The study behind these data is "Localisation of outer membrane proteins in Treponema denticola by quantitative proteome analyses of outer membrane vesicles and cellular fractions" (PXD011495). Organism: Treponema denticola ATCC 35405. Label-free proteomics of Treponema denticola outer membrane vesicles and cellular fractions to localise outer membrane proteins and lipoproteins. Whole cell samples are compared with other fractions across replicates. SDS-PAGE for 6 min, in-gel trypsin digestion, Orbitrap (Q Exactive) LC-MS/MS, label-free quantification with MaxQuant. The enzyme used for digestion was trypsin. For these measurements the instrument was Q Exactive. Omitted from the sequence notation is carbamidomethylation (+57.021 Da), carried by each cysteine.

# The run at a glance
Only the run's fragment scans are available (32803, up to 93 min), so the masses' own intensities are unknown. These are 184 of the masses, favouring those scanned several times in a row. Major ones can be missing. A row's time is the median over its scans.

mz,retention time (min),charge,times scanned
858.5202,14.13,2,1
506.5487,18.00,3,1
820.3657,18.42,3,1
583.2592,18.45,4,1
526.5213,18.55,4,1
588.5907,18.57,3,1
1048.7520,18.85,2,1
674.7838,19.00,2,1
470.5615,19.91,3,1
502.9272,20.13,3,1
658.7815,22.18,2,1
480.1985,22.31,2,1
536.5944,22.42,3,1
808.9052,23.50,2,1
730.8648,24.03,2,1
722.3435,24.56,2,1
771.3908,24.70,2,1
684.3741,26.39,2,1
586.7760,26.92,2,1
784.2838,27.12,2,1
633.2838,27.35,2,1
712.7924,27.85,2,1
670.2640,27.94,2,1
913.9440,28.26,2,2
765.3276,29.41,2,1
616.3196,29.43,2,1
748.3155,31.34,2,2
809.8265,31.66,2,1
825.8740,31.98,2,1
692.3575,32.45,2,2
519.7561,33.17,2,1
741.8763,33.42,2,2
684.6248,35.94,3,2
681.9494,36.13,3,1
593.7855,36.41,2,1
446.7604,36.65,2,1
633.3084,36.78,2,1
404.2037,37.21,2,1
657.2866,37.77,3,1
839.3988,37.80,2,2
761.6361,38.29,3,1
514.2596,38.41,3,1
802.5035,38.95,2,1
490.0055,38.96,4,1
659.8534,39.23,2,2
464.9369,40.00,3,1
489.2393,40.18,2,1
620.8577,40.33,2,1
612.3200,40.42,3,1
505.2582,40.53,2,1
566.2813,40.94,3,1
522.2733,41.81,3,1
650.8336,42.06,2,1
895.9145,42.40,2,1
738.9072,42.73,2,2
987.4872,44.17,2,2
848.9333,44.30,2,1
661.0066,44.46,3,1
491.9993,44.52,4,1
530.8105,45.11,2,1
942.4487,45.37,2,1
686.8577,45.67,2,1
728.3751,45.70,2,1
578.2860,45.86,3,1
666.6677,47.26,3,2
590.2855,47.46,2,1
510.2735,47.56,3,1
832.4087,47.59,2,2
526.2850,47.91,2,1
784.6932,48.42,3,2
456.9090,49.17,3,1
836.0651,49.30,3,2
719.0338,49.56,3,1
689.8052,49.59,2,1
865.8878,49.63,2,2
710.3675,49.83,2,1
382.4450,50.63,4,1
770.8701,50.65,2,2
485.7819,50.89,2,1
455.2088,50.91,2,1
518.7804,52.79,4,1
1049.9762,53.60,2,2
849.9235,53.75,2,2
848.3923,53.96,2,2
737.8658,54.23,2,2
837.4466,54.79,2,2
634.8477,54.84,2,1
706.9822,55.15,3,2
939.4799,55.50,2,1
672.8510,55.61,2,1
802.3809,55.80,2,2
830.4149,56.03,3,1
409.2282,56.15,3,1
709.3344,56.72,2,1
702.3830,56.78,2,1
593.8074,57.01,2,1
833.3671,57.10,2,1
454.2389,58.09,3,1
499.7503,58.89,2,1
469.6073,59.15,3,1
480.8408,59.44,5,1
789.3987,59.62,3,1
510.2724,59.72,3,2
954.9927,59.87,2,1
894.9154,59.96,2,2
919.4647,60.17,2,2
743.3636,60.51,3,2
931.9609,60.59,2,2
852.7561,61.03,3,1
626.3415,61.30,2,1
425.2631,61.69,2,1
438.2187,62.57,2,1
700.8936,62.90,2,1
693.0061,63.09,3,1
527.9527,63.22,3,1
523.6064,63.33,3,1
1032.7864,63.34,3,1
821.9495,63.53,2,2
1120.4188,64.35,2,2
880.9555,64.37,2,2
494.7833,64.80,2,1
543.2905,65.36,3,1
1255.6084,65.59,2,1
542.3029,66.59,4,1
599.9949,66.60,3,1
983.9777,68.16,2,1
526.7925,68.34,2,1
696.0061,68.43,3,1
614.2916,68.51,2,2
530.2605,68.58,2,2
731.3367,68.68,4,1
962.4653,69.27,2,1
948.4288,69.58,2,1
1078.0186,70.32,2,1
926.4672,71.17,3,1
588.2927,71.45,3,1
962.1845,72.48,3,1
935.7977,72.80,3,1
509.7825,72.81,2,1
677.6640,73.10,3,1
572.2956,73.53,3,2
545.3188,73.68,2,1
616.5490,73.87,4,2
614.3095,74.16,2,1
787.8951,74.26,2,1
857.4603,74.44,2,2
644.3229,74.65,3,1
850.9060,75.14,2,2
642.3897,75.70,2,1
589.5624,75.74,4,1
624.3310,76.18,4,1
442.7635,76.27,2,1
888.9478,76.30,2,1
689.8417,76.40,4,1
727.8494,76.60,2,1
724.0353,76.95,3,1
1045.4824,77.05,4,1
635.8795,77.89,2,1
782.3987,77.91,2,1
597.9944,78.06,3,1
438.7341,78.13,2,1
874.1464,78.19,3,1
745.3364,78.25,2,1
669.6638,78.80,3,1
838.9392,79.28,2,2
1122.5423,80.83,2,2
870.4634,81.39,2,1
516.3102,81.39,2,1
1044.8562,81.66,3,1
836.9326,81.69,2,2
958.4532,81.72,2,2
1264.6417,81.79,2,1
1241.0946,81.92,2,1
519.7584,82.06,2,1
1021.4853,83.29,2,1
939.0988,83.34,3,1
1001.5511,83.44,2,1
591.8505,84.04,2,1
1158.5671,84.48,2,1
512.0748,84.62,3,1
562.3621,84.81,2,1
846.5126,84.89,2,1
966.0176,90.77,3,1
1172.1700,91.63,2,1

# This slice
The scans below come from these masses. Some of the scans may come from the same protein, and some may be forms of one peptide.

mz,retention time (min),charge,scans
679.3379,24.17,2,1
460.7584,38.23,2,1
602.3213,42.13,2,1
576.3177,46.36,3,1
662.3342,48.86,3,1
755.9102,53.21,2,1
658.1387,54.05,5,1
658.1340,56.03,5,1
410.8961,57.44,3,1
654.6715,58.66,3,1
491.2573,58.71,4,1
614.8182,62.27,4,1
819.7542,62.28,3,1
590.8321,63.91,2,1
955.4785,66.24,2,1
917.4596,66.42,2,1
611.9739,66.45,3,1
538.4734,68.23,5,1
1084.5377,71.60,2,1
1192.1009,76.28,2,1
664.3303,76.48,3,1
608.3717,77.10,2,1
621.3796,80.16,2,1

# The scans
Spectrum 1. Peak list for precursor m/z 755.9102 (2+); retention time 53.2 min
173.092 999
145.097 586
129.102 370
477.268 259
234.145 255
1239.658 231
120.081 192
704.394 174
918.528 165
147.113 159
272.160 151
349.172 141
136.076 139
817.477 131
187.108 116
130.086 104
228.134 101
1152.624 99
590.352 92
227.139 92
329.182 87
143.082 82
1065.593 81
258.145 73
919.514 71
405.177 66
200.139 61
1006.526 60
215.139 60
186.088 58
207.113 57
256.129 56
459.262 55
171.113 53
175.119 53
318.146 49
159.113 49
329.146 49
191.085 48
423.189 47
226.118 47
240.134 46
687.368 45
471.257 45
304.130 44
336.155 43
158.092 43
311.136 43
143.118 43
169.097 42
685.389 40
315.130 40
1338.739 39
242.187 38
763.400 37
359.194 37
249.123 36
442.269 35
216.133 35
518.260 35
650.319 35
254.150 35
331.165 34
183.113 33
First choice: TAVSSFTLNIKDSK - very strong, 99%
Explained peaks:
120.081: immonium F
129.102: y1-H2O
130.086: y1-NH3
143.118: int(AV-CO)
145.097: a2
147.113: y1
159.113: int(VS-CO)
169.097: int(VS-H2O)
171.113: int(AV)
173.092: b2
187.108: int(VS)
200.139: int(LN-CO)
215.139: int(TL)
216.133: y2-H2O
228.134: int(LN)
234.145: y2
240.134: int(AVS-H2O)
242.187: int(IK)
249.123: int(FT)
254.150: b3-H2O
258.145: int(AVS)
272.160: b3
318.146: int(SFT-H2O)
329.182: int(TLN)
331.165: y3-H2O
336.155: int(SFT)
349.172: y3
359.194: b4
423.189: int(SSFT)
442.269: int(TLNI)
459.262: y4-H2O
471.257: int(NIKD)
477.268: y4
590.352: y5
687.368: y6-NH3
704.394: y6
817.477: y7
918.528: y8
1065.593: y9
1152.624: y10
1239.658: y11
1338.739: y12

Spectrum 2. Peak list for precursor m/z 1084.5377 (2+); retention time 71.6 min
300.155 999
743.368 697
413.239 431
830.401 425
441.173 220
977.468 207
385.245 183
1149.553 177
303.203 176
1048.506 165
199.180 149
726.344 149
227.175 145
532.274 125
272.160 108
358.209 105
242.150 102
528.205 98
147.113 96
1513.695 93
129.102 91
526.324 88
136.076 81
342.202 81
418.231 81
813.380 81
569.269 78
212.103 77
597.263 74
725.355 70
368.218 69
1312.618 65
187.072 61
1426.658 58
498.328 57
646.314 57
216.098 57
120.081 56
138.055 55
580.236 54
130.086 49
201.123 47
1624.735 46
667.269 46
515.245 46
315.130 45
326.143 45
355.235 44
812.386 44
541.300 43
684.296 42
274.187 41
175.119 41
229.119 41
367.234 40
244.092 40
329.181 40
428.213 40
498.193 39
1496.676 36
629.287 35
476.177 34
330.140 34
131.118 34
First choice: ADIILQSNYTAFSPNNDGVK picked at isotope +1 - very strong, 99%
Explained peaks:
120.081: immonium F
129.102: y1-H2O
130.086: y1-NH3
136.076: immonium Y
147.113: y1
187.072: b2
199.180: int(II-CO)
201.123: int(DI-CO)
212.103: int(PN)
216.098: int(QS)
227.175: int(II)
229.119: int(DI)
242.150: int(LQ)
272.160: a3
300.155: b3
303.203: y3
326.143: int(PNN)
329.181: int(LQS)
330.140: int(QSN)
342.202: int(DII)
355.235: int(ILQ)
385.245: a4
413.239: b4
418.231: y4
441.173: int(PNND)
498.193: int(PNNDG)
498.328: a5
515.245: y5-NH3
526.324: b5
532.274: y5
597.263: int(PNNDGV)
629.287: y6-NH3
646.314: y6
725.355: y7-H2O
726.344: y7-NH3
743.368: y7
812.386: y8-H2O
813.380: y8-NH3
830.401: y8
977.468: y9
1048.506: y10
1149.553: y11
1312.618: y12
1426.658: y13
1496.676: y14-NH3
1513.695: y14
1624.735: y15-NH3

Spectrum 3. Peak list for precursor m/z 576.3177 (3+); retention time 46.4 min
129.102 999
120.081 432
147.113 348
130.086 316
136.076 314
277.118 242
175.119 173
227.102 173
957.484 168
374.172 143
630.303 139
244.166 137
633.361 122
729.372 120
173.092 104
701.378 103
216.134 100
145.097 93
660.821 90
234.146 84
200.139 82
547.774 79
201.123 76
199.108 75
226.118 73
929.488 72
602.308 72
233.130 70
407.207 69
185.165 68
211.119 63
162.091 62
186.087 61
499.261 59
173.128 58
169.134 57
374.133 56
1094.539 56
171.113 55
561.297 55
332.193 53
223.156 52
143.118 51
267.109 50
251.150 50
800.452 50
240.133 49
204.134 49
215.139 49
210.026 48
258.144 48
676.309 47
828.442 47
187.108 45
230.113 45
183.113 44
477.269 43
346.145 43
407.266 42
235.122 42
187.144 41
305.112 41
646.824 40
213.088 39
First choice: SKTAVSSFTLNIKDSK picked at isotope +1 - moderate, 75%
Explained peaks:
120.081: immonium F
129.102: y1-H2O
130.086: y1-NH3
147.113: y1
199.108: b2-NH3
216.134: b2
234.146: y2
240.133: int(AVS-H2O)
258.144: int(AVS)
477.269: y4
800.452: y7-NH3

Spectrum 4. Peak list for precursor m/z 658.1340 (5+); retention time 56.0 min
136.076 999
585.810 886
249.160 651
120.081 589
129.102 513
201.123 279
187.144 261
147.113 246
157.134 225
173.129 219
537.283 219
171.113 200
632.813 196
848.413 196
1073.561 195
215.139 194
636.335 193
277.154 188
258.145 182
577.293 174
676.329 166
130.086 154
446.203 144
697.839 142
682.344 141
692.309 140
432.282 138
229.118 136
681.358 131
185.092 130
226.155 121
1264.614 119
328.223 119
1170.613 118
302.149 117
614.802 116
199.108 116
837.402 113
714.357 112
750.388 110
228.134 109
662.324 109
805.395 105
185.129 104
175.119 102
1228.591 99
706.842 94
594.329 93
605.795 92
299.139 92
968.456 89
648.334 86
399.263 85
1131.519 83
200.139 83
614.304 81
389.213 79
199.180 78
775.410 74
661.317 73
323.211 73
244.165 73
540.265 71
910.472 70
First choice: YIN[+0.9840]GHKPSTQTPSFNLDITPPKAEASTNQK picked at isotope +1 - strong, 90%
Explained peaks:
120.081: immonium F
129.102: y1-H2O
130.086: y1-NH3
136.076: immonium Y
147.113: y1
171.113: int(TP-CO)
185.092: int(PS)
187.144: int(IT-CO)
199.108: int(TP)
200.139: int(KA)
201.123: int(IN[+0.9840]-CO)
215.139: int(IT)
226.155: int(KP)
228.134: int(NL)
229.118: int(IN[+0.9840])
249.160: a2
258.145: y2-NH3
277.154: b2
323.211: int(PPK)
389.213: y3
446.203: int(PSFN)
537.283: y10++
577.293: y5
585.810: y11++
594.329: int(PPKAEA)
605.795: b11-H2O++
614.802: b11++
636.335: y12++
648.334: y6
697.839: b13-H2O++
706.842: b13++
714.357: b6
750.388: y14++
837.402: b15++
848.413: y8
1073.561: y10
1170.613: y11
1228.591: b11

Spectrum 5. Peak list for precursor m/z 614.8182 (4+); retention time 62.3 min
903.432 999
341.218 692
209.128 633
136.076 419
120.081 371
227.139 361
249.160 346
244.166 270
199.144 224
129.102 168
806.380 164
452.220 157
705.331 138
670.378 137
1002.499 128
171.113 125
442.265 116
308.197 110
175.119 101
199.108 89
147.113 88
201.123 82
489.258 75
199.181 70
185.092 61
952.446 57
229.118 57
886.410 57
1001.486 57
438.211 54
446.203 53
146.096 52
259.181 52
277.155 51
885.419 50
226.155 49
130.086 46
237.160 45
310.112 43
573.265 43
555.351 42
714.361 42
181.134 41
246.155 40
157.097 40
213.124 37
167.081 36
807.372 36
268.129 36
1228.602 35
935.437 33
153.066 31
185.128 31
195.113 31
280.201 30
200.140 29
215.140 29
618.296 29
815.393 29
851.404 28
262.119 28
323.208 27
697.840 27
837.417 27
First choice: YIN[+0.9840]GHKPSTQTPSFNLDITPPK - moderate, 80%
Explained peaks:
120.081: immonium F
129.102: y1-H2O
130.086: y1-NH3
136.076: immonium Y
147.113: y1
157.097: int(PS-CO)
167.081: int(PS-H2O)
171.113: y3++
185.092: int(PS)
195.113: int(PP)
199.108: int(TP)
201.123: int(IN[+0.9840]-CO)
213.124: y4-NH3++
215.140: int(IT)
226.155: y2-H2O
227.139: y2-NH3
229.118: int(IN[+0.9840])
244.166: y2
249.160: a2
262.119: int(FN)
277.155: b2
310.112: int(N[+0.9840]GH)
323.208: y3-H2O
341.218: y3
438.211: int(N[+0.9840]GHK)
442.265: y4
446.203: int(PSFN)
555.351: y5
670.378: y6
697.840: b13-H2O++
714.361: b6
885.419: b16-NH3++
1228.602: b11

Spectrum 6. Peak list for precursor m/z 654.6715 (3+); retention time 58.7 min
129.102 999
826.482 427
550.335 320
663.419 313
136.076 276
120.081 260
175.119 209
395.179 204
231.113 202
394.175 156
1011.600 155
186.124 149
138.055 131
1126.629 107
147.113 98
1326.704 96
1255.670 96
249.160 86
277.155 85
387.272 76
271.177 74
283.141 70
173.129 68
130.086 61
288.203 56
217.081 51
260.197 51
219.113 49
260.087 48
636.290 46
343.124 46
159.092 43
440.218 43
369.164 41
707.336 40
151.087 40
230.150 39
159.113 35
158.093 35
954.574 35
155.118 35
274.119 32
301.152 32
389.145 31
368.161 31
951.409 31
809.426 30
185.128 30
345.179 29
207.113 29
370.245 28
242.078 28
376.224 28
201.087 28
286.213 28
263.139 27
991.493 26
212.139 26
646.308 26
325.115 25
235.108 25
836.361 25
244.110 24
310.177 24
First choice: KTDGSFAEDGKYIYVLR - very strong, 99%
Explained peaks:
120.081: immonium F
136.076: immonium Y
158.093: y1-NH3
175.119: y1
186.124: int(GK)
201.087: int(AE)
207.113: int(SF-CO)
212.139: b2-H2O
217.081: int(TD)
219.113: int(FA)
230.150: b2
235.108: int(SF)
242.078: int(DGS-H2O)
249.160: int(YI-CO)
260.087: int(DGS)
263.139: int(YV)
271.177: y2-NH3
277.155: int(YI)
288.203: y2
301.152: int(DGK)
345.179: b3
370.245: y3-NH3
376.224: int(IYV)
387.272: y3
440.218: int(YIY)
550.335: y4
663.419: y5
707.336: b7
826.482: y6
951.409: b9
954.574: y7
1011.600: y8
1126.629: y9
1255.670: y10
1326.704: y11

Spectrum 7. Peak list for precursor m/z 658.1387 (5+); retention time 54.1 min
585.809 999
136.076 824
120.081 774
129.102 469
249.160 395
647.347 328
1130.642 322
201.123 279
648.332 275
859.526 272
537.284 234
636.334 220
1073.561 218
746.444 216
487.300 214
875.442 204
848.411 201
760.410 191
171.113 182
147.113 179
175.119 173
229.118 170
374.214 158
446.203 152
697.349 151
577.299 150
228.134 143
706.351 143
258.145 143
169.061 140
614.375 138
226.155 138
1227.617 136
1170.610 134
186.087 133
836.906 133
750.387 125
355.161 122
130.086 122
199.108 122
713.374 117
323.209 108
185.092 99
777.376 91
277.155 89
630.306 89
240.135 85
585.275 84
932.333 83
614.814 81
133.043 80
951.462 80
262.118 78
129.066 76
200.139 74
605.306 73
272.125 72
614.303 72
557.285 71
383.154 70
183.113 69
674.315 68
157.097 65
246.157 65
First choice: YINGHKPSTQTPSFNLDITPPKAEASTNQK picked at isotope +2 - very strong, 98%
Explained peaks:
120.081: immonium F
129.102: y1-H2O
130.086: y1-NH3
136.076: immonium Y
147.113: y1
157.097: int(PS-CO)
171.113: int(TP-CO)
185.092: int(PS)
199.108: int(TP)
200.139: int(KA)
201.123: int(LD-CO)
226.155: int(KP)
228.134: int(IN)
229.118: int(LD)
249.160: a2
258.145: y2-NH3
262.118: int(FN)
272.125: int(AEA)
277.155: b2
323.209: int(PPK)
446.203: int(PSFN)
537.284: y10++
557.285: a5
577.299: y5
585.275: b5
585.809: y11++
605.306: b11-H2O++
614.303: b11++
636.334: y12++
648.332: y6
674.315: int(PSFNLD)
697.349: b13-H2O++
706.351: b13++
713.374: b6
750.387: y14++
777.376: y7
836.906: b15++
848.411: y8
1073.561: y10
1170.610: y11
1227.617: b11

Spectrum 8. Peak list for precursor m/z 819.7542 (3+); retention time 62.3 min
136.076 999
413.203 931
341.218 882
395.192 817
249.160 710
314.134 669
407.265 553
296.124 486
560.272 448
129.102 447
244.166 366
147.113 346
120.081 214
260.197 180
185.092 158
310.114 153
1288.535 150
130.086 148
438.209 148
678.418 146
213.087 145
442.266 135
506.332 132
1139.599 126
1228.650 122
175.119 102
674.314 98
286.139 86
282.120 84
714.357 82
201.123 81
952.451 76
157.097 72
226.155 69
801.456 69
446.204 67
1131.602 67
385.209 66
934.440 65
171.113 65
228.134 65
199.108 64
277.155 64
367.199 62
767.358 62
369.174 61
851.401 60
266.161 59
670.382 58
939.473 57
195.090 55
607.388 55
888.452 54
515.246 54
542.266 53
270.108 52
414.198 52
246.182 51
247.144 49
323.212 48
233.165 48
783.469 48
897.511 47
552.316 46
First choice: YIN[+0.9840]GHKPSTQTPSFNLDITPPK picked at isotope +1 - strong, 90%
Explained peaks:
120.081: immonium F
129.102: y1-H2O
130.086: y1-NH3
136.076: immonium Y
147.113: y1
171.113: y3++
226.155: y2-H2O
244.166: y2
249.160: a2
277.155: b2
286.139: int(IN[+0.9840]G)
310.114: int(N[+0.9840]GH)
341.218: y3
414.198: int(PSTQ)
438.209: int(N[+0.9840]GHK)
442.266: y4
446.204: int(PSFN)
515.246: int(PSTQT)
670.382: y6
674.314: int(PSFNLD)
714.357: b6
783.469: y7
897.511: y8
1131.602: y10
1228.650: y11

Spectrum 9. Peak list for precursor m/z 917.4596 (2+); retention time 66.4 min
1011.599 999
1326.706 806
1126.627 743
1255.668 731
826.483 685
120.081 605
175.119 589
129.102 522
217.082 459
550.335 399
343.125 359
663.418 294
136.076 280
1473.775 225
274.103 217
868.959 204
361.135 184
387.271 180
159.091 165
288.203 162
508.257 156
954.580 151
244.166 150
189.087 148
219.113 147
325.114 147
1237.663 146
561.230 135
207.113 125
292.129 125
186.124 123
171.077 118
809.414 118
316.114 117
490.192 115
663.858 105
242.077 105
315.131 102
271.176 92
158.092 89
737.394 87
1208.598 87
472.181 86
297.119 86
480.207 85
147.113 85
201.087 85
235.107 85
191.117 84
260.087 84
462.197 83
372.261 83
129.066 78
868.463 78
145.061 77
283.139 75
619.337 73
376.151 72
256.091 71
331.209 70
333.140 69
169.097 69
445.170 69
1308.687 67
Compared with scan 6, this peptide measures about 128.09 Da lighter. The peaks in common include scan 6's y4, y5, y6, y7, y8, y9, y10 and y11.
First choice: TDGSFAEDGKYIYVLR - strong, 90%
Explained peaks:
120.081: immonium F
136.076: immonium Y
145.061: int(GS)
158.092: y1-NH3
175.119: y1
186.124: int(GK)
189.087: a2
191.117: int(FA-CO)
201.087: int(AE)
207.113: int(SF-CO)
217.082: b2
219.113: int(FA)
235.107: int(SF)
242.077: int(DGS-H2O)
256.091: b3-H2O
260.087: int(DGS)
271.176: y2-NH3
274.103: b3
288.203: y2
292.129: int(GSF)
316.114: int(AED)
333.140: a4
343.125: b4-H2O
361.135: b4
387.271: y3
490.192: b5-H2O
550.335: y4
561.230: b6-H2O
619.337: y10-H2O++
663.418: y5
663.858: y11++
737.394: y12++
809.414: y14++
826.483: y6
954.580: y7
1011.599: y8
1126.627: y9
1237.663: y10-H2O
1255.668: y10
1308.687: y11-H2O
1326.706: y11
1473.775: y12

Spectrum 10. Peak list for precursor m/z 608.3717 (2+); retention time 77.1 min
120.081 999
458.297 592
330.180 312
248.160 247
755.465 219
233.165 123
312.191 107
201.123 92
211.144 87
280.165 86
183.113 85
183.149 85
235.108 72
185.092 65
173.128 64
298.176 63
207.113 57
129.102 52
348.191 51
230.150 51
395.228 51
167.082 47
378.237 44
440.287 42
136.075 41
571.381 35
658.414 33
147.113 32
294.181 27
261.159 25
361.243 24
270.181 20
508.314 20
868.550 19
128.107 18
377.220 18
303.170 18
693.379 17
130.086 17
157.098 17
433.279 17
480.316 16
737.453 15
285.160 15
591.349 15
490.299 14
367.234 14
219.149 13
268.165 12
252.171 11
First choice: ISFIPSIPITK - very strong, 99%
Explained peaks:
120.081: immonium F
129.102: y1-H2O
130.086: y1-NH3
147.113: y1
157.098: int(PS-CO)
167.082: int(PS-H2O)
173.128: a2
183.113: b2-H2O
183.149: int(IP-CO)
185.092: int(PS)
201.123: b2
207.113: int(SF-CO)
211.144: int(IP)
230.150: y2-H2O
233.165: int(FI-CO)
235.108: int(SF)
248.160: y2
261.159: int(FI)
280.165: int(IPS-H2O)
294.181: int(PIT-H2O)
298.176: int(IPS)
312.191: int(PIT)
330.180: b3-H2O
348.191: b3
361.243: y3
378.237: y7++
395.228: int(PSIP)
440.287: y4-H2O
458.297: y4
508.314: y9++
571.381: y5
658.414: y6
737.453: y7-H2O
755.465: y7
868.550: y8

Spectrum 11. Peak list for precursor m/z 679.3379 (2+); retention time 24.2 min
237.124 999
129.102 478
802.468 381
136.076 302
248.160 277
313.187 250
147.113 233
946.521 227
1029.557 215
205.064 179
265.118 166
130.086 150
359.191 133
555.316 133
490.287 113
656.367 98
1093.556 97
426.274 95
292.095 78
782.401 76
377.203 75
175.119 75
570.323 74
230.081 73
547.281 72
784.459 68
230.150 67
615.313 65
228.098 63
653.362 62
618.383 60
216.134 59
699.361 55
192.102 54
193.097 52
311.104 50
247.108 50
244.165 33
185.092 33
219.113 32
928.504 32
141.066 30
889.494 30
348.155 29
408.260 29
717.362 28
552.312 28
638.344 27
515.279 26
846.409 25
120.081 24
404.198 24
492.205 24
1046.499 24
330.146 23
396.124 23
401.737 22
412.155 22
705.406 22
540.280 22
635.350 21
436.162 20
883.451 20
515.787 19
First choice: TYM[+15.9949]GSPSKIETK - very strong, 99%
Explained peaks:
129.102: y1-H2O
130.086: y1-NH3
136.076: immonium Y
147.113: y1
185.092: int(SP)
205.064: int(M[+15.9949]G)
216.134: int(SK)
230.150: y2-H2O
237.124: a2
247.108: b2-H2O
248.160: y2
265.118: b2
292.095: int(M[+15.9949]GS)
311.104: int(YM[+15.9949])
313.187: int(PSK)
348.155: b3-CH4SO
359.191: y3-H2O
377.203: y3
401.737: y7++
412.155: b3
426.274: int(PSKI)
490.287: y4
515.279: y10-CH4SO++
547.281: y10++
555.316: int(PSKIE)
618.383: y5
784.459: y7-H2O
802.468: y7
889.494: y8
928.504: y9-H2O
946.521: y9
1029.557: y10-CH4SO
1093.556: y10

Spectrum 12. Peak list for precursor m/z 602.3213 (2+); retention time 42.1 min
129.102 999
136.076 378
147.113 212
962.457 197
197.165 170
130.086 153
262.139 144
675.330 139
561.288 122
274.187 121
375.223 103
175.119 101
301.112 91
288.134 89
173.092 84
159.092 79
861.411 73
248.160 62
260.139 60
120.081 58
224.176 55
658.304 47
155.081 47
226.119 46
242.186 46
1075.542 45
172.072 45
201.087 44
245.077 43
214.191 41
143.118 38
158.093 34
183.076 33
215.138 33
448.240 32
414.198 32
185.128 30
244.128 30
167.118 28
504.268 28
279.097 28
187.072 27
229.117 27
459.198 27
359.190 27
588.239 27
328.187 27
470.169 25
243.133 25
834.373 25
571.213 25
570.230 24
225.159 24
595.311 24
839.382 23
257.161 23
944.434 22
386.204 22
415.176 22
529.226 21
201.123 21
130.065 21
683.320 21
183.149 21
First choice: KITWNGELDK - very strong, 99%
Explained peaks:
129.102: y1-H2O
130.086: y1-NH3
147.113: y1
159.092: immonium W
214.191: a2
224.176: b2-H2O
225.159: b2-NH3
242.186: b2
244.128: y2-H2O
262.139: y2
301.112: int(NGE)
375.223: y3
414.198: int(NGEL)
459.198: int(TWNG)
504.268: y4
561.288: y5
658.304: y6-NH3
675.330: y6
861.411: y7
962.457: y8
1075.542: y9

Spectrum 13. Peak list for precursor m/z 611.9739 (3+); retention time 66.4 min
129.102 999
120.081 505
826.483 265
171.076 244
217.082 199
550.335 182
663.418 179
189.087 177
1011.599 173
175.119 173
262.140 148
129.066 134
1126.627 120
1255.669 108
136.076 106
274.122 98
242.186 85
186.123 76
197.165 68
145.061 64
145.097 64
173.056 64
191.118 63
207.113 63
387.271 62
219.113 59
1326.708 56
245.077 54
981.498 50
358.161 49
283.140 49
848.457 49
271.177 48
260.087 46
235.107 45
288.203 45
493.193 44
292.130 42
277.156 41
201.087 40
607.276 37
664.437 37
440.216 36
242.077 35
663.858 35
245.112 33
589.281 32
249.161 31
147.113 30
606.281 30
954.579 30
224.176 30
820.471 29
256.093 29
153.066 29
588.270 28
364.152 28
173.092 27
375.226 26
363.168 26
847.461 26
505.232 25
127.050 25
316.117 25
The same neutral mass as scan 9, at another charge and at about the same time. The peaks in common include that scan's y5, y6, y7, y8, y9, y10, y11 and y11++.
First choice: TDGSFAEDGKYIYVLR - very strong, 99%
Explained peaks:
120.081: immonium F
127.050: int(GS-H2O)
136.076: immonium Y
145.061: int(GS)
173.056: int(DG)
173.092: int(AE-CO)
175.119: y1
186.123: int(GK)
189.087: a2
191.118: int(FA-CO)
201.087: int(AE)
207.113: int(SF-CO)
217.082: b2
219.113: int(FA)
235.107: int(SF)
242.077: int(DGS-H2O)
245.077: int(ED)
249.161: int(YI-CO)
256.093: b3-H2O
260.087: int(DGS)
271.177: y2-NH3
277.156: int(YI)
288.203: y2
292.130: int(GSF)
316.117: int(AED)
363.168: int(GSFA)
387.271: y3
440.216: int(YIY)
550.335: y4
663.418: y5
663.858: y11++
826.483: y6
954.579: y7
1011.599: y8
1126.627: y9
1255.669: y10
1326.708: y11

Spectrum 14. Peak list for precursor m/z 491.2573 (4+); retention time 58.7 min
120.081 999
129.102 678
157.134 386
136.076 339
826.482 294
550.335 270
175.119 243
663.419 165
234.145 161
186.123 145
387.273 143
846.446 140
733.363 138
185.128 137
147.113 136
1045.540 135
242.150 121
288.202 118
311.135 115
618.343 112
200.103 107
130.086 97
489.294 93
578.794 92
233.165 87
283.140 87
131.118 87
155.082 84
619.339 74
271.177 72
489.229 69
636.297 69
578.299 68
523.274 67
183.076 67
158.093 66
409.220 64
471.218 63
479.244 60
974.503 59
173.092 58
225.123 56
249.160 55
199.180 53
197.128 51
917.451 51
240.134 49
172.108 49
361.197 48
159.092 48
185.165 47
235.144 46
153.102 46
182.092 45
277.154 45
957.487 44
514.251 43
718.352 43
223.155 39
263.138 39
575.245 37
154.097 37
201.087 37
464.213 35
Same neutral mass as scan 6, at another charge and at about the same time. Recurring here: scan 6's y1, y2, y3, y4, y5 and y6.
First choice: KTDGSFAEDGKYIYVLR - strong, 90%
Explained peaks:
120.081: immonium F
136.076: immonium Y
158.093: y1-NH3
173.092: b3++
175.119: y1
183.076: int(AE-H2O)
186.123: int(GK)
201.087: int(AE)
235.144: int(YV-CO)
249.160: int(YI-CO)
263.138: int(YV)
271.177: y2-NH3
277.154: int(YI)
288.202: y2
387.273: y3
464.213: int(DGKY)
471.218: b5-H2O
489.229: b5
550.335: y4
578.299: y15+++
619.339: y10-H2O++
636.297: b6
663.419: y5
826.482: y6
917.451: y16++
Likely co-fragmented peptide: ALIQAQLDEWRK, 3+, precursor 490.94. Ions: y1 147.113, b2 185.128, y3 489.294, y5 733.363, y6 846.446, y7 974.503, y8 1045.540

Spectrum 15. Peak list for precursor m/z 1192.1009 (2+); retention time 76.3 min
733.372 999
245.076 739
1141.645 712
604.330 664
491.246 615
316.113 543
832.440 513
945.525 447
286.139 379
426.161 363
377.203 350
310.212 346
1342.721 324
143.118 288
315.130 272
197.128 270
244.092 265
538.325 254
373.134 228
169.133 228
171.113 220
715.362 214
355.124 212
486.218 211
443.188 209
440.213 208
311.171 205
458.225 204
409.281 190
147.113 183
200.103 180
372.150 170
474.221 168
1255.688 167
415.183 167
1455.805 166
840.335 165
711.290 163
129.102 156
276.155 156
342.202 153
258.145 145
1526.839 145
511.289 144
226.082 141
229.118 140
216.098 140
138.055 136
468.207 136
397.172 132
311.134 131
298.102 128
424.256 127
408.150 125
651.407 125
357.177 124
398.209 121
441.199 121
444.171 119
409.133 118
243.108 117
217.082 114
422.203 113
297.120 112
First choice: GIDEAQNEALSNPVLVELNTEK - very strong, 99%
Explained peaks:
129.102: y1-H2O
143.118: a2
147.113: y1
169.133: int(PV-CO)
171.113: b2
197.128: int(PV)
200.103: int(AQ)
216.098: int(NT)
217.082: int(DE-CO)
226.082: int(NE-H2O)
229.118: int(ID)
243.108: int(QN)
244.092: int(NE)
245.076: int(DE)
258.145: a3
276.155: y2
286.139: b3
297.120: int(NEA-H2O)
298.102: int(DEA-H2O)
310.212: int(PVL)
311.171: int(NPV)
315.130: int(NEA)
316.113: int(DEA)
342.202: int(LVE)
357.177: int(ELN)
372.150: int(QNE)
377.203: y3
397.172: b4-H2O
409.281: int(PVLV)
415.183: b4
424.256: int(NPVL)
443.188: int(EAQN)
444.171: int(DEAQ)
458.225: a5
468.207: b5-H2O
474.221: y4-NH3
486.218: b5
491.246: y4
538.325: int(PVLVE)
604.330: y5
651.407: int(PVLVEL)
711.290: b7-NH3
715.362: y6-H2O
733.372: y6
832.440: y7
840.335: b8-NH3
945.525: y8
1141.645: y10
1255.688: y11
1342.721: y12
1455.805: y13
1526.839: y14

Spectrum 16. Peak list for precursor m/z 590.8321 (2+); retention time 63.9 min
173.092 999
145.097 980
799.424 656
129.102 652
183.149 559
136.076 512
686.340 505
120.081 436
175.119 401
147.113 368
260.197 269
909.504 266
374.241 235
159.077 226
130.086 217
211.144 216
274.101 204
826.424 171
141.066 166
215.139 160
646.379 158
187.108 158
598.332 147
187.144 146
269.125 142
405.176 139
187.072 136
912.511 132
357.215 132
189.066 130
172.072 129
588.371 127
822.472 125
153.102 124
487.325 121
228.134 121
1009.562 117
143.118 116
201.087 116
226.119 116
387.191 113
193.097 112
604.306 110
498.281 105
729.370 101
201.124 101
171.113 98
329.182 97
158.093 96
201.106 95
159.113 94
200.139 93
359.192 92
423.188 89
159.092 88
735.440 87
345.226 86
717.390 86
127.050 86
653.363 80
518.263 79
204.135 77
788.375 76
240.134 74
Relative to scan 1, the neutral mass is about 330.16 Da lighter. The peaks in common include that scan's b2, b4 and y1. Shifted by that mass: that scan's y5 to 260.197 (y2 here), y6 to 374.241 (y3 here), y7 to 487.325 (y4 here), y8 to 588.371 (y5 here), y9 to 735.440 (y6 here).
First choice: TAVSSFTLNIK - very strong, 99%
Explained peaks:
120.081: immonium F
129.102: y1-H2O
130.086: y1-NH3
145.097: a2
147.113: y1
173.092: b2
260.197: y2
329.182: int(TLN)
357.215: y3-NH3
359.192: b4
374.241: y3
423.188: int(SSFT)
487.325: y4
588.371: y5
735.440: y6
822.472: y7
909.504: y8

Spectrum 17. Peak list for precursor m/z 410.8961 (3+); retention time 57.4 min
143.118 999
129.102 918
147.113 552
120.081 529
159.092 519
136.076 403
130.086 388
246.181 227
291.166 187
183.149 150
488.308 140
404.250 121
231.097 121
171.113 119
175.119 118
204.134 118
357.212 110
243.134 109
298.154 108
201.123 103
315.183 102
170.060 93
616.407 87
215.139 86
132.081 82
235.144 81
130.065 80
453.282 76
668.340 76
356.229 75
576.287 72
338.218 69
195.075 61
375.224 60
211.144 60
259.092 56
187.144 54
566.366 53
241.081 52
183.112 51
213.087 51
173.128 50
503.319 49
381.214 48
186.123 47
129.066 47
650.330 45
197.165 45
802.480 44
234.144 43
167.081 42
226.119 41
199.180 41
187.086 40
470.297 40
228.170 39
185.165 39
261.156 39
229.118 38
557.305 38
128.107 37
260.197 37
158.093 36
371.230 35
First choice: GLEEWKIEVK - very strong, 99%
Explained peaks:
129.102: y1-H2O
130.086: y1-NH3
143.118: a2
147.113: y1
159.092: immonium W
171.113: b2
228.170: y2-H2O
246.181: y2
357.212: y3-H2O
371.230: int(KIE)
375.224: y3
470.297: y4-H2O
488.308: y4
557.305: int(EWKI)
616.407: y5
802.480: y6

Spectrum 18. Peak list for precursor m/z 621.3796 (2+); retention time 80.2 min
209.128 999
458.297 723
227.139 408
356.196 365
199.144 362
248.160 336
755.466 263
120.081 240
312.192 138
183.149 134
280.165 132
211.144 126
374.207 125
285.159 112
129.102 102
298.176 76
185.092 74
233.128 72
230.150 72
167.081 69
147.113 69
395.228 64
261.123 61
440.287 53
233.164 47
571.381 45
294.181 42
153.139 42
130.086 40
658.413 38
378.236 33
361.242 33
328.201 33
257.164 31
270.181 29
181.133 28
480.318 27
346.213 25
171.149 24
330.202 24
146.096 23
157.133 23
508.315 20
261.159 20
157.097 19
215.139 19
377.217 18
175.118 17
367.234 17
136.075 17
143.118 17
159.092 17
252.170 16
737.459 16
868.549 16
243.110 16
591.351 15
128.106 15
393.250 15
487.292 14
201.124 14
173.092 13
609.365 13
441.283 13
Against scan 10, the neutral mass is about 26.02 Da heavier. Recurring here: scan 10's y3, y4, y5, y6, y7, y7++, y8 and y9++. Moved by the same mass: scan 10's b2 to 227.139, b3 to 374.207.
First choice: [+26.0157]-ISFIPSIPITK - strong, 90%
Explained peaks:
120.081: immonium F
129.102: y1-H2O
130.086: y1-NH3
147.113: y1
157.097: int(PS-CO)
167.081: int(PS-H2O)
183.149: int(IP-CO)
185.092: int(PS)
199.144: a2
201.124: int(SI)
209.128: b2-H2O
211.144: int(IP)
215.139: int(IT)
227.139: b2
230.150: y2-H2O
233.164: int(FI-CO)
248.160: y2
261.159: int(FI)
280.165: int(IPS-H2O)
294.181: int(PIT-H2O)
298.176: int(IPS)
312.192: int(PIT)
346.213: a3
356.196: b3-H2O
361.242: y3
374.207: b3
378.236: y7++
395.228: int(PSIP)
440.287: y4-H2O
458.297: y4
487.292: b4
508.315: y9++
571.381: y5
658.413: y6
737.459: y7-H2O
755.466: y7
868.549: y8

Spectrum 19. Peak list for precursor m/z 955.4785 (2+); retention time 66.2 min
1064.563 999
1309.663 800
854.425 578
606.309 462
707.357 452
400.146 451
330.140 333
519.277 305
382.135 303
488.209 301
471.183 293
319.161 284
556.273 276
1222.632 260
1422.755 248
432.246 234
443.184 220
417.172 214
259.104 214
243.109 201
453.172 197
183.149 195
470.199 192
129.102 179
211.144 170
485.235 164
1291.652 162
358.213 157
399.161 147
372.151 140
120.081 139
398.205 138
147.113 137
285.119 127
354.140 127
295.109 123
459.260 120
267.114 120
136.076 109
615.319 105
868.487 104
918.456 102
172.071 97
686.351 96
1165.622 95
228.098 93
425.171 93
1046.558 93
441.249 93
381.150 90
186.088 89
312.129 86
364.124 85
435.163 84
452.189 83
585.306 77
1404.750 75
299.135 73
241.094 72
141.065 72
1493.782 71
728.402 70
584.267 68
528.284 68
First choice: ASSGNAISGTPIFTSSLGDK - very strong, 99%
Explained peaks:
120.081: immonium F
129.102: y1-H2O
141.065: b2-H2O
147.113: y1
172.071: int(GN)
183.149: int(PI-CO)
186.088: int(NA)
211.144: int(PI)
228.098: b3-H2O
241.094: int(SGN-H2O)
243.109: int(GNA)
259.104: int(SGN)
285.119: b4-H2O
319.161: y3
330.140: int(SGNA)
358.213: int(PIF)
399.161: b5-H2O
400.146: b5-NH3
417.172: b5
432.246: y4
459.260: int(TPIF)
470.199: b6-H2O
471.183: b6-NH3
488.209: b6
519.277: y5
584.267: b7-NH3
606.309: y6
707.357: y7
854.425: y8
1046.558: y10-H2O
1064.563: y10
1222.632: y12
1291.652: y13-H2O
1309.663: y13
1422.755: y14
1493.782: y15

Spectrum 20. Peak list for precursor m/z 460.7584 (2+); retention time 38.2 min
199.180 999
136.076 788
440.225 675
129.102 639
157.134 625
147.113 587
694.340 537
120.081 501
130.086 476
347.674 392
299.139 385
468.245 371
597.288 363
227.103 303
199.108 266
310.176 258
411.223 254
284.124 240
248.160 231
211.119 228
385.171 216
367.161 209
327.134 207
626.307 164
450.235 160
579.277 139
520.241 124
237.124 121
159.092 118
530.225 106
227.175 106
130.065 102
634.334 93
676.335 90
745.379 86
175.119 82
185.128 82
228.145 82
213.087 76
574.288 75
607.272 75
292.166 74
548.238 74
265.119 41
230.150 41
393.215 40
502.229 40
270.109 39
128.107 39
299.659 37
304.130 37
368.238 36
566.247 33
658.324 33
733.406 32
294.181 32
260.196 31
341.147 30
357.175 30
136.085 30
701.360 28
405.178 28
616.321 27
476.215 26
First choice: LLPEGTYK - very strong, 99%
Explained peaks:
129.102: y1-H2O
130.086: y1-NH3
136.076: immonium Y
147.113: y1
199.108: int(PE-CO)
199.180: a2
227.103: int(PE)
227.175: b2
237.124: int(TY-CO)
265.119: int(TY)
284.124: int(PEG)
292.166: y2-H2O
310.176: y2
347.674: y6++
385.171: int(PEGT)
393.215: y3-H2O
411.223: y3
450.235: y4-H2O
468.245: y4
548.238: int(PEGTY)
579.277: y5-H2O
597.288: y5
676.335: y6-H2O
694.340: y6

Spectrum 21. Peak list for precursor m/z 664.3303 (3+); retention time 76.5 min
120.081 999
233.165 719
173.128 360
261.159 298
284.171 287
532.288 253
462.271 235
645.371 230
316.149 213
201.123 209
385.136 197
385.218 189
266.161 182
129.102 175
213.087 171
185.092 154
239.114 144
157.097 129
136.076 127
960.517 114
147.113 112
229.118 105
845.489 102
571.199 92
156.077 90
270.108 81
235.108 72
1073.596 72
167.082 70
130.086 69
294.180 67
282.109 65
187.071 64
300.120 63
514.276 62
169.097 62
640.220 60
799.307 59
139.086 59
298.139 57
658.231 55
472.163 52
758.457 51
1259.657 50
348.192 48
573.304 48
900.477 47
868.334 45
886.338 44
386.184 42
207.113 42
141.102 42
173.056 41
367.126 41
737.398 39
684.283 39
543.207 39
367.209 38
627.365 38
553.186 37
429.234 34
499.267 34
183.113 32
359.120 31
First choice: LFSPDGDGELDSIIFTHK - very strong, 99%
Explained peaks:
120.081: immonium F
129.102: y1-H2O
130.086: y1-NH3
147.113: y1
157.097: int(SP-CO)
167.082: int(SP-H2O)
173.056: int(DG)
173.128: int(SI-CO)
183.113: int(SI-H2O)
185.092: int(SP)
187.071: int(GE)
201.123: int(SI)
207.113: int(FS-CO)
213.087: int(PD)
229.118: int(LD)
233.165: a2
235.108: int(FS)
239.114: int(TH)
261.159: b2
266.161: y2-H2O
270.108: int(PDG)
282.109: int(SPD-H2O)
284.171: y2
298.139: int(LDS-H2O)
300.120: int(SPD)
316.149: int(LDS)
348.192: b3
359.120: int(GDGE)
367.209: y3-H2O
385.136: int(PDGD)
385.218: y3
386.184: int(FTH)
429.234: int(LDSI)
499.267: int(IFTH)
514.276: y4-H2O
532.288: y4
571.199: int(PDGDGE)
627.365: y5-H2O
645.371: y5
758.457: y6
845.489: y7
960.517: y8
1073.596: y9
1259.657: y11

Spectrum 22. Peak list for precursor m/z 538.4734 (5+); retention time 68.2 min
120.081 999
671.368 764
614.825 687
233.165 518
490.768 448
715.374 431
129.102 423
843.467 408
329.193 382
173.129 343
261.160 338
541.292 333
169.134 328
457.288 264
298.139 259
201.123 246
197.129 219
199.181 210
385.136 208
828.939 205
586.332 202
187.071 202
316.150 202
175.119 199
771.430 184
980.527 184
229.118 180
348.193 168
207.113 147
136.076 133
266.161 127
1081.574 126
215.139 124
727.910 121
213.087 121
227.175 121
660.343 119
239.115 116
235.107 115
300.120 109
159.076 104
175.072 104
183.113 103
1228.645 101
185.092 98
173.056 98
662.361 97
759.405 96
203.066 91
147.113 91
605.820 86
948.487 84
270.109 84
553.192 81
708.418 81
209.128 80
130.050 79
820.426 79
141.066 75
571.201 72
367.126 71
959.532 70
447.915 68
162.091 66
First choice: LFSPDGDGELDSIIFTHKEEKPGR picked at isotope +1 - very strong, 99%
Explained peaks:
120.081: immonium F
159.076: int(GE-CO)
173.056: int(DG)
173.129: int(SI-CO)
175.072: int(DS-CO)
175.119: y1
183.113: int(SI-H2O)
185.092: int(SP)
187.071: int(GE)
199.181: int(II-CO)
201.123: int(SI)
203.066: int(DS)
207.113: int(FS-CO)
213.087: int(PD)
227.175: int(II)
229.118: int(LD)
233.165: a2
235.107: int(FS)
239.115: int(TH)
261.160: b2
266.161: int(HK)
270.109: int(PDG)
298.139: int(LDS-H2O)
300.120: int(SPD)
316.150: int(LDS)
329.193: y3
348.193: b3
385.136: int(PDGD)
447.915: y11+++
457.288: y4
490.768: y8++
541.292: y9++
571.201: int(PDGDGE)
586.332: y5
605.820: y10-H2O++
614.825: y10++
662.361: y11-H2O++
671.368: y11++
715.374: y6
727.910: y12++
771.430: y13++
820.426: y14-NH3++
828.939: y14++
843.467: y7
980.527: y8
1081.574: y9
1228.645: y10

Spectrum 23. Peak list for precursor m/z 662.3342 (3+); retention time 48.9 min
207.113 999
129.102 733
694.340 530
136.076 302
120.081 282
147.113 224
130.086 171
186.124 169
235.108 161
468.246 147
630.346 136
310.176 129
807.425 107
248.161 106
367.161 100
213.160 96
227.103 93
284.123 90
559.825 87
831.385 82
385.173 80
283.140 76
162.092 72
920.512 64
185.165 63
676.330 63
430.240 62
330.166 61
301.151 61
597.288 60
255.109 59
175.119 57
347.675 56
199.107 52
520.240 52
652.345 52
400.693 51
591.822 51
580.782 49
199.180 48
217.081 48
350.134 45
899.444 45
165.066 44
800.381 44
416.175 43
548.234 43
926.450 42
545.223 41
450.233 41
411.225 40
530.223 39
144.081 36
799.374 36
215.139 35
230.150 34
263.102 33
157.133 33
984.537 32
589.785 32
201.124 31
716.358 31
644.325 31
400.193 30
Relative to scan 20, the neutral mass is about 1064.48 Da heavier. The peaks in common include that scan's y1, y2, y3, y4, y5, y6 and y6++.
First choice: SFDGKDETGKLLPEGTYK - very strong, 99%
Explained peaks:
120.081: immonium F
129.102: y1-H2O
130.086: y1-NH3
136.076: immonium Y
147.113: y1
186.124: int(GK)
199.107: int(PE-CO)
207.113: a2
227.103: int(PE)
235.108: b2
263.102: int(FD)
284.123: int(PEG)
301.151: int(DGK)
310.176: y2
347.675: y6++
350.134: b3
385.173: int(PEGT)
411.225: y3
416.175: int(DGKD)
450.233: y4-H2O
468.246: y4
548.234: int(PEGTY)
580.782: b11-H2O++
589.785: b11++
597.288: y5
676.330: y6-H2O
694.340: y6
807.425: y7
920.512: y8

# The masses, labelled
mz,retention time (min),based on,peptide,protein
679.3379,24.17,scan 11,TYM[+15.9949]GSPSKIETK,OmpA family protein (Q73L37)
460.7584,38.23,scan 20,LLPEGTYK,OmpA family protein (Q73L37)
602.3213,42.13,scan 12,KITWNGELDK,OmpA family protein (Q73L37)
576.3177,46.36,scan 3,SKTAVSSFTLNIKDSK picked at isotope +1 (uncertain),"OmpA family protein (Q73L37), if the peptide is right"
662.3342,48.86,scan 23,SFDGKDETGKLLPEGTYK,OmpA family protein (Q73L37)
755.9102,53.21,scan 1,TAVSSFTLNIKDSK,OmpA family protein (Q73L37)
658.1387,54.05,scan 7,YINGHKPSTQTPSFNLDITPPKAEASTNQK picked at isotope +2,OmpA family protein (Q73L37)
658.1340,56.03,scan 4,YIN[+0.9840]GHKPSTQTPSFNLDITPPKAEASTNQK picked at isotope +1,OmpA family protein (Q73L37)
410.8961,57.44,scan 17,GLEEWKIEVK,OmpA family protein (Q73L37)
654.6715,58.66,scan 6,KTDGSFAEDGKYIYVLR,OmpA family protein (Q73L37)
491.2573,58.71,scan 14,KTDGSFAEDGKYIYVLR,OmpA family protein (Q73L37)
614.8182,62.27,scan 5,YIN[+0.9840]GHKPSTQTPSFNLDITPPK (uncertain),"OmpA family protein (Q73L37), if the peptide is right"
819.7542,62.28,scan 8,YIN[+0.9840]GHKPSTQTPSFNLDITPPK picked at isotope +1,OmpA family protein (Q73L37)
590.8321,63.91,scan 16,TAVSSFTLNIK,OmpA family protein (Q73L37)
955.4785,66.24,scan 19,ASSGNAISGTPIFTSSLGDK,OmpA family protein (Q73L37)
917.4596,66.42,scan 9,TDGSFAEDGKYIYVLR,OmpA family protein (Q73L37)
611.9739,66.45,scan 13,TDGSFAEDGKYIYVLR,OmpA family protein (Q73L37)
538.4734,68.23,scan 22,LFSPDGDGELDSIIFTHKEEKPGR picked at isotope +1,OmpA family protein (Q73L37)
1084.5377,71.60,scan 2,ADIILQSNYTAFSPNNDGVK picked at isotope +1,OmpA family protein (Q73L37)
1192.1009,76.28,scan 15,GIDEAQNEALSNPVLVELNTEK,OmpA family protein (Q73L37)
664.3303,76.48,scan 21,LFSPDGDGELDSIIFTHK,OmpA family protein (Q73L37)
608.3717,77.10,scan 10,ISFIPSIPITK,OmpA family protein (Q73L37)
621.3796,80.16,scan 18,[+26.0157]-ISFIPSIPITK,OmpA family protein (Q73L37)

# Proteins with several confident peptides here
- Scans 1, 2, 4, 6, 7, 8, 9, 10, 11, 12, 13, 14, 15, 16, 17, 18, 19, 20, 21, 22 and 23: 17 peptides of OmpA family protein (TDE_2028, Q73L37). These scans cover residues 575-595, 604-633, 640-693, 701-720, 731-789, 802-815 and 830-839 of its 1338 residues. Scans 3 and 5 may belong here too.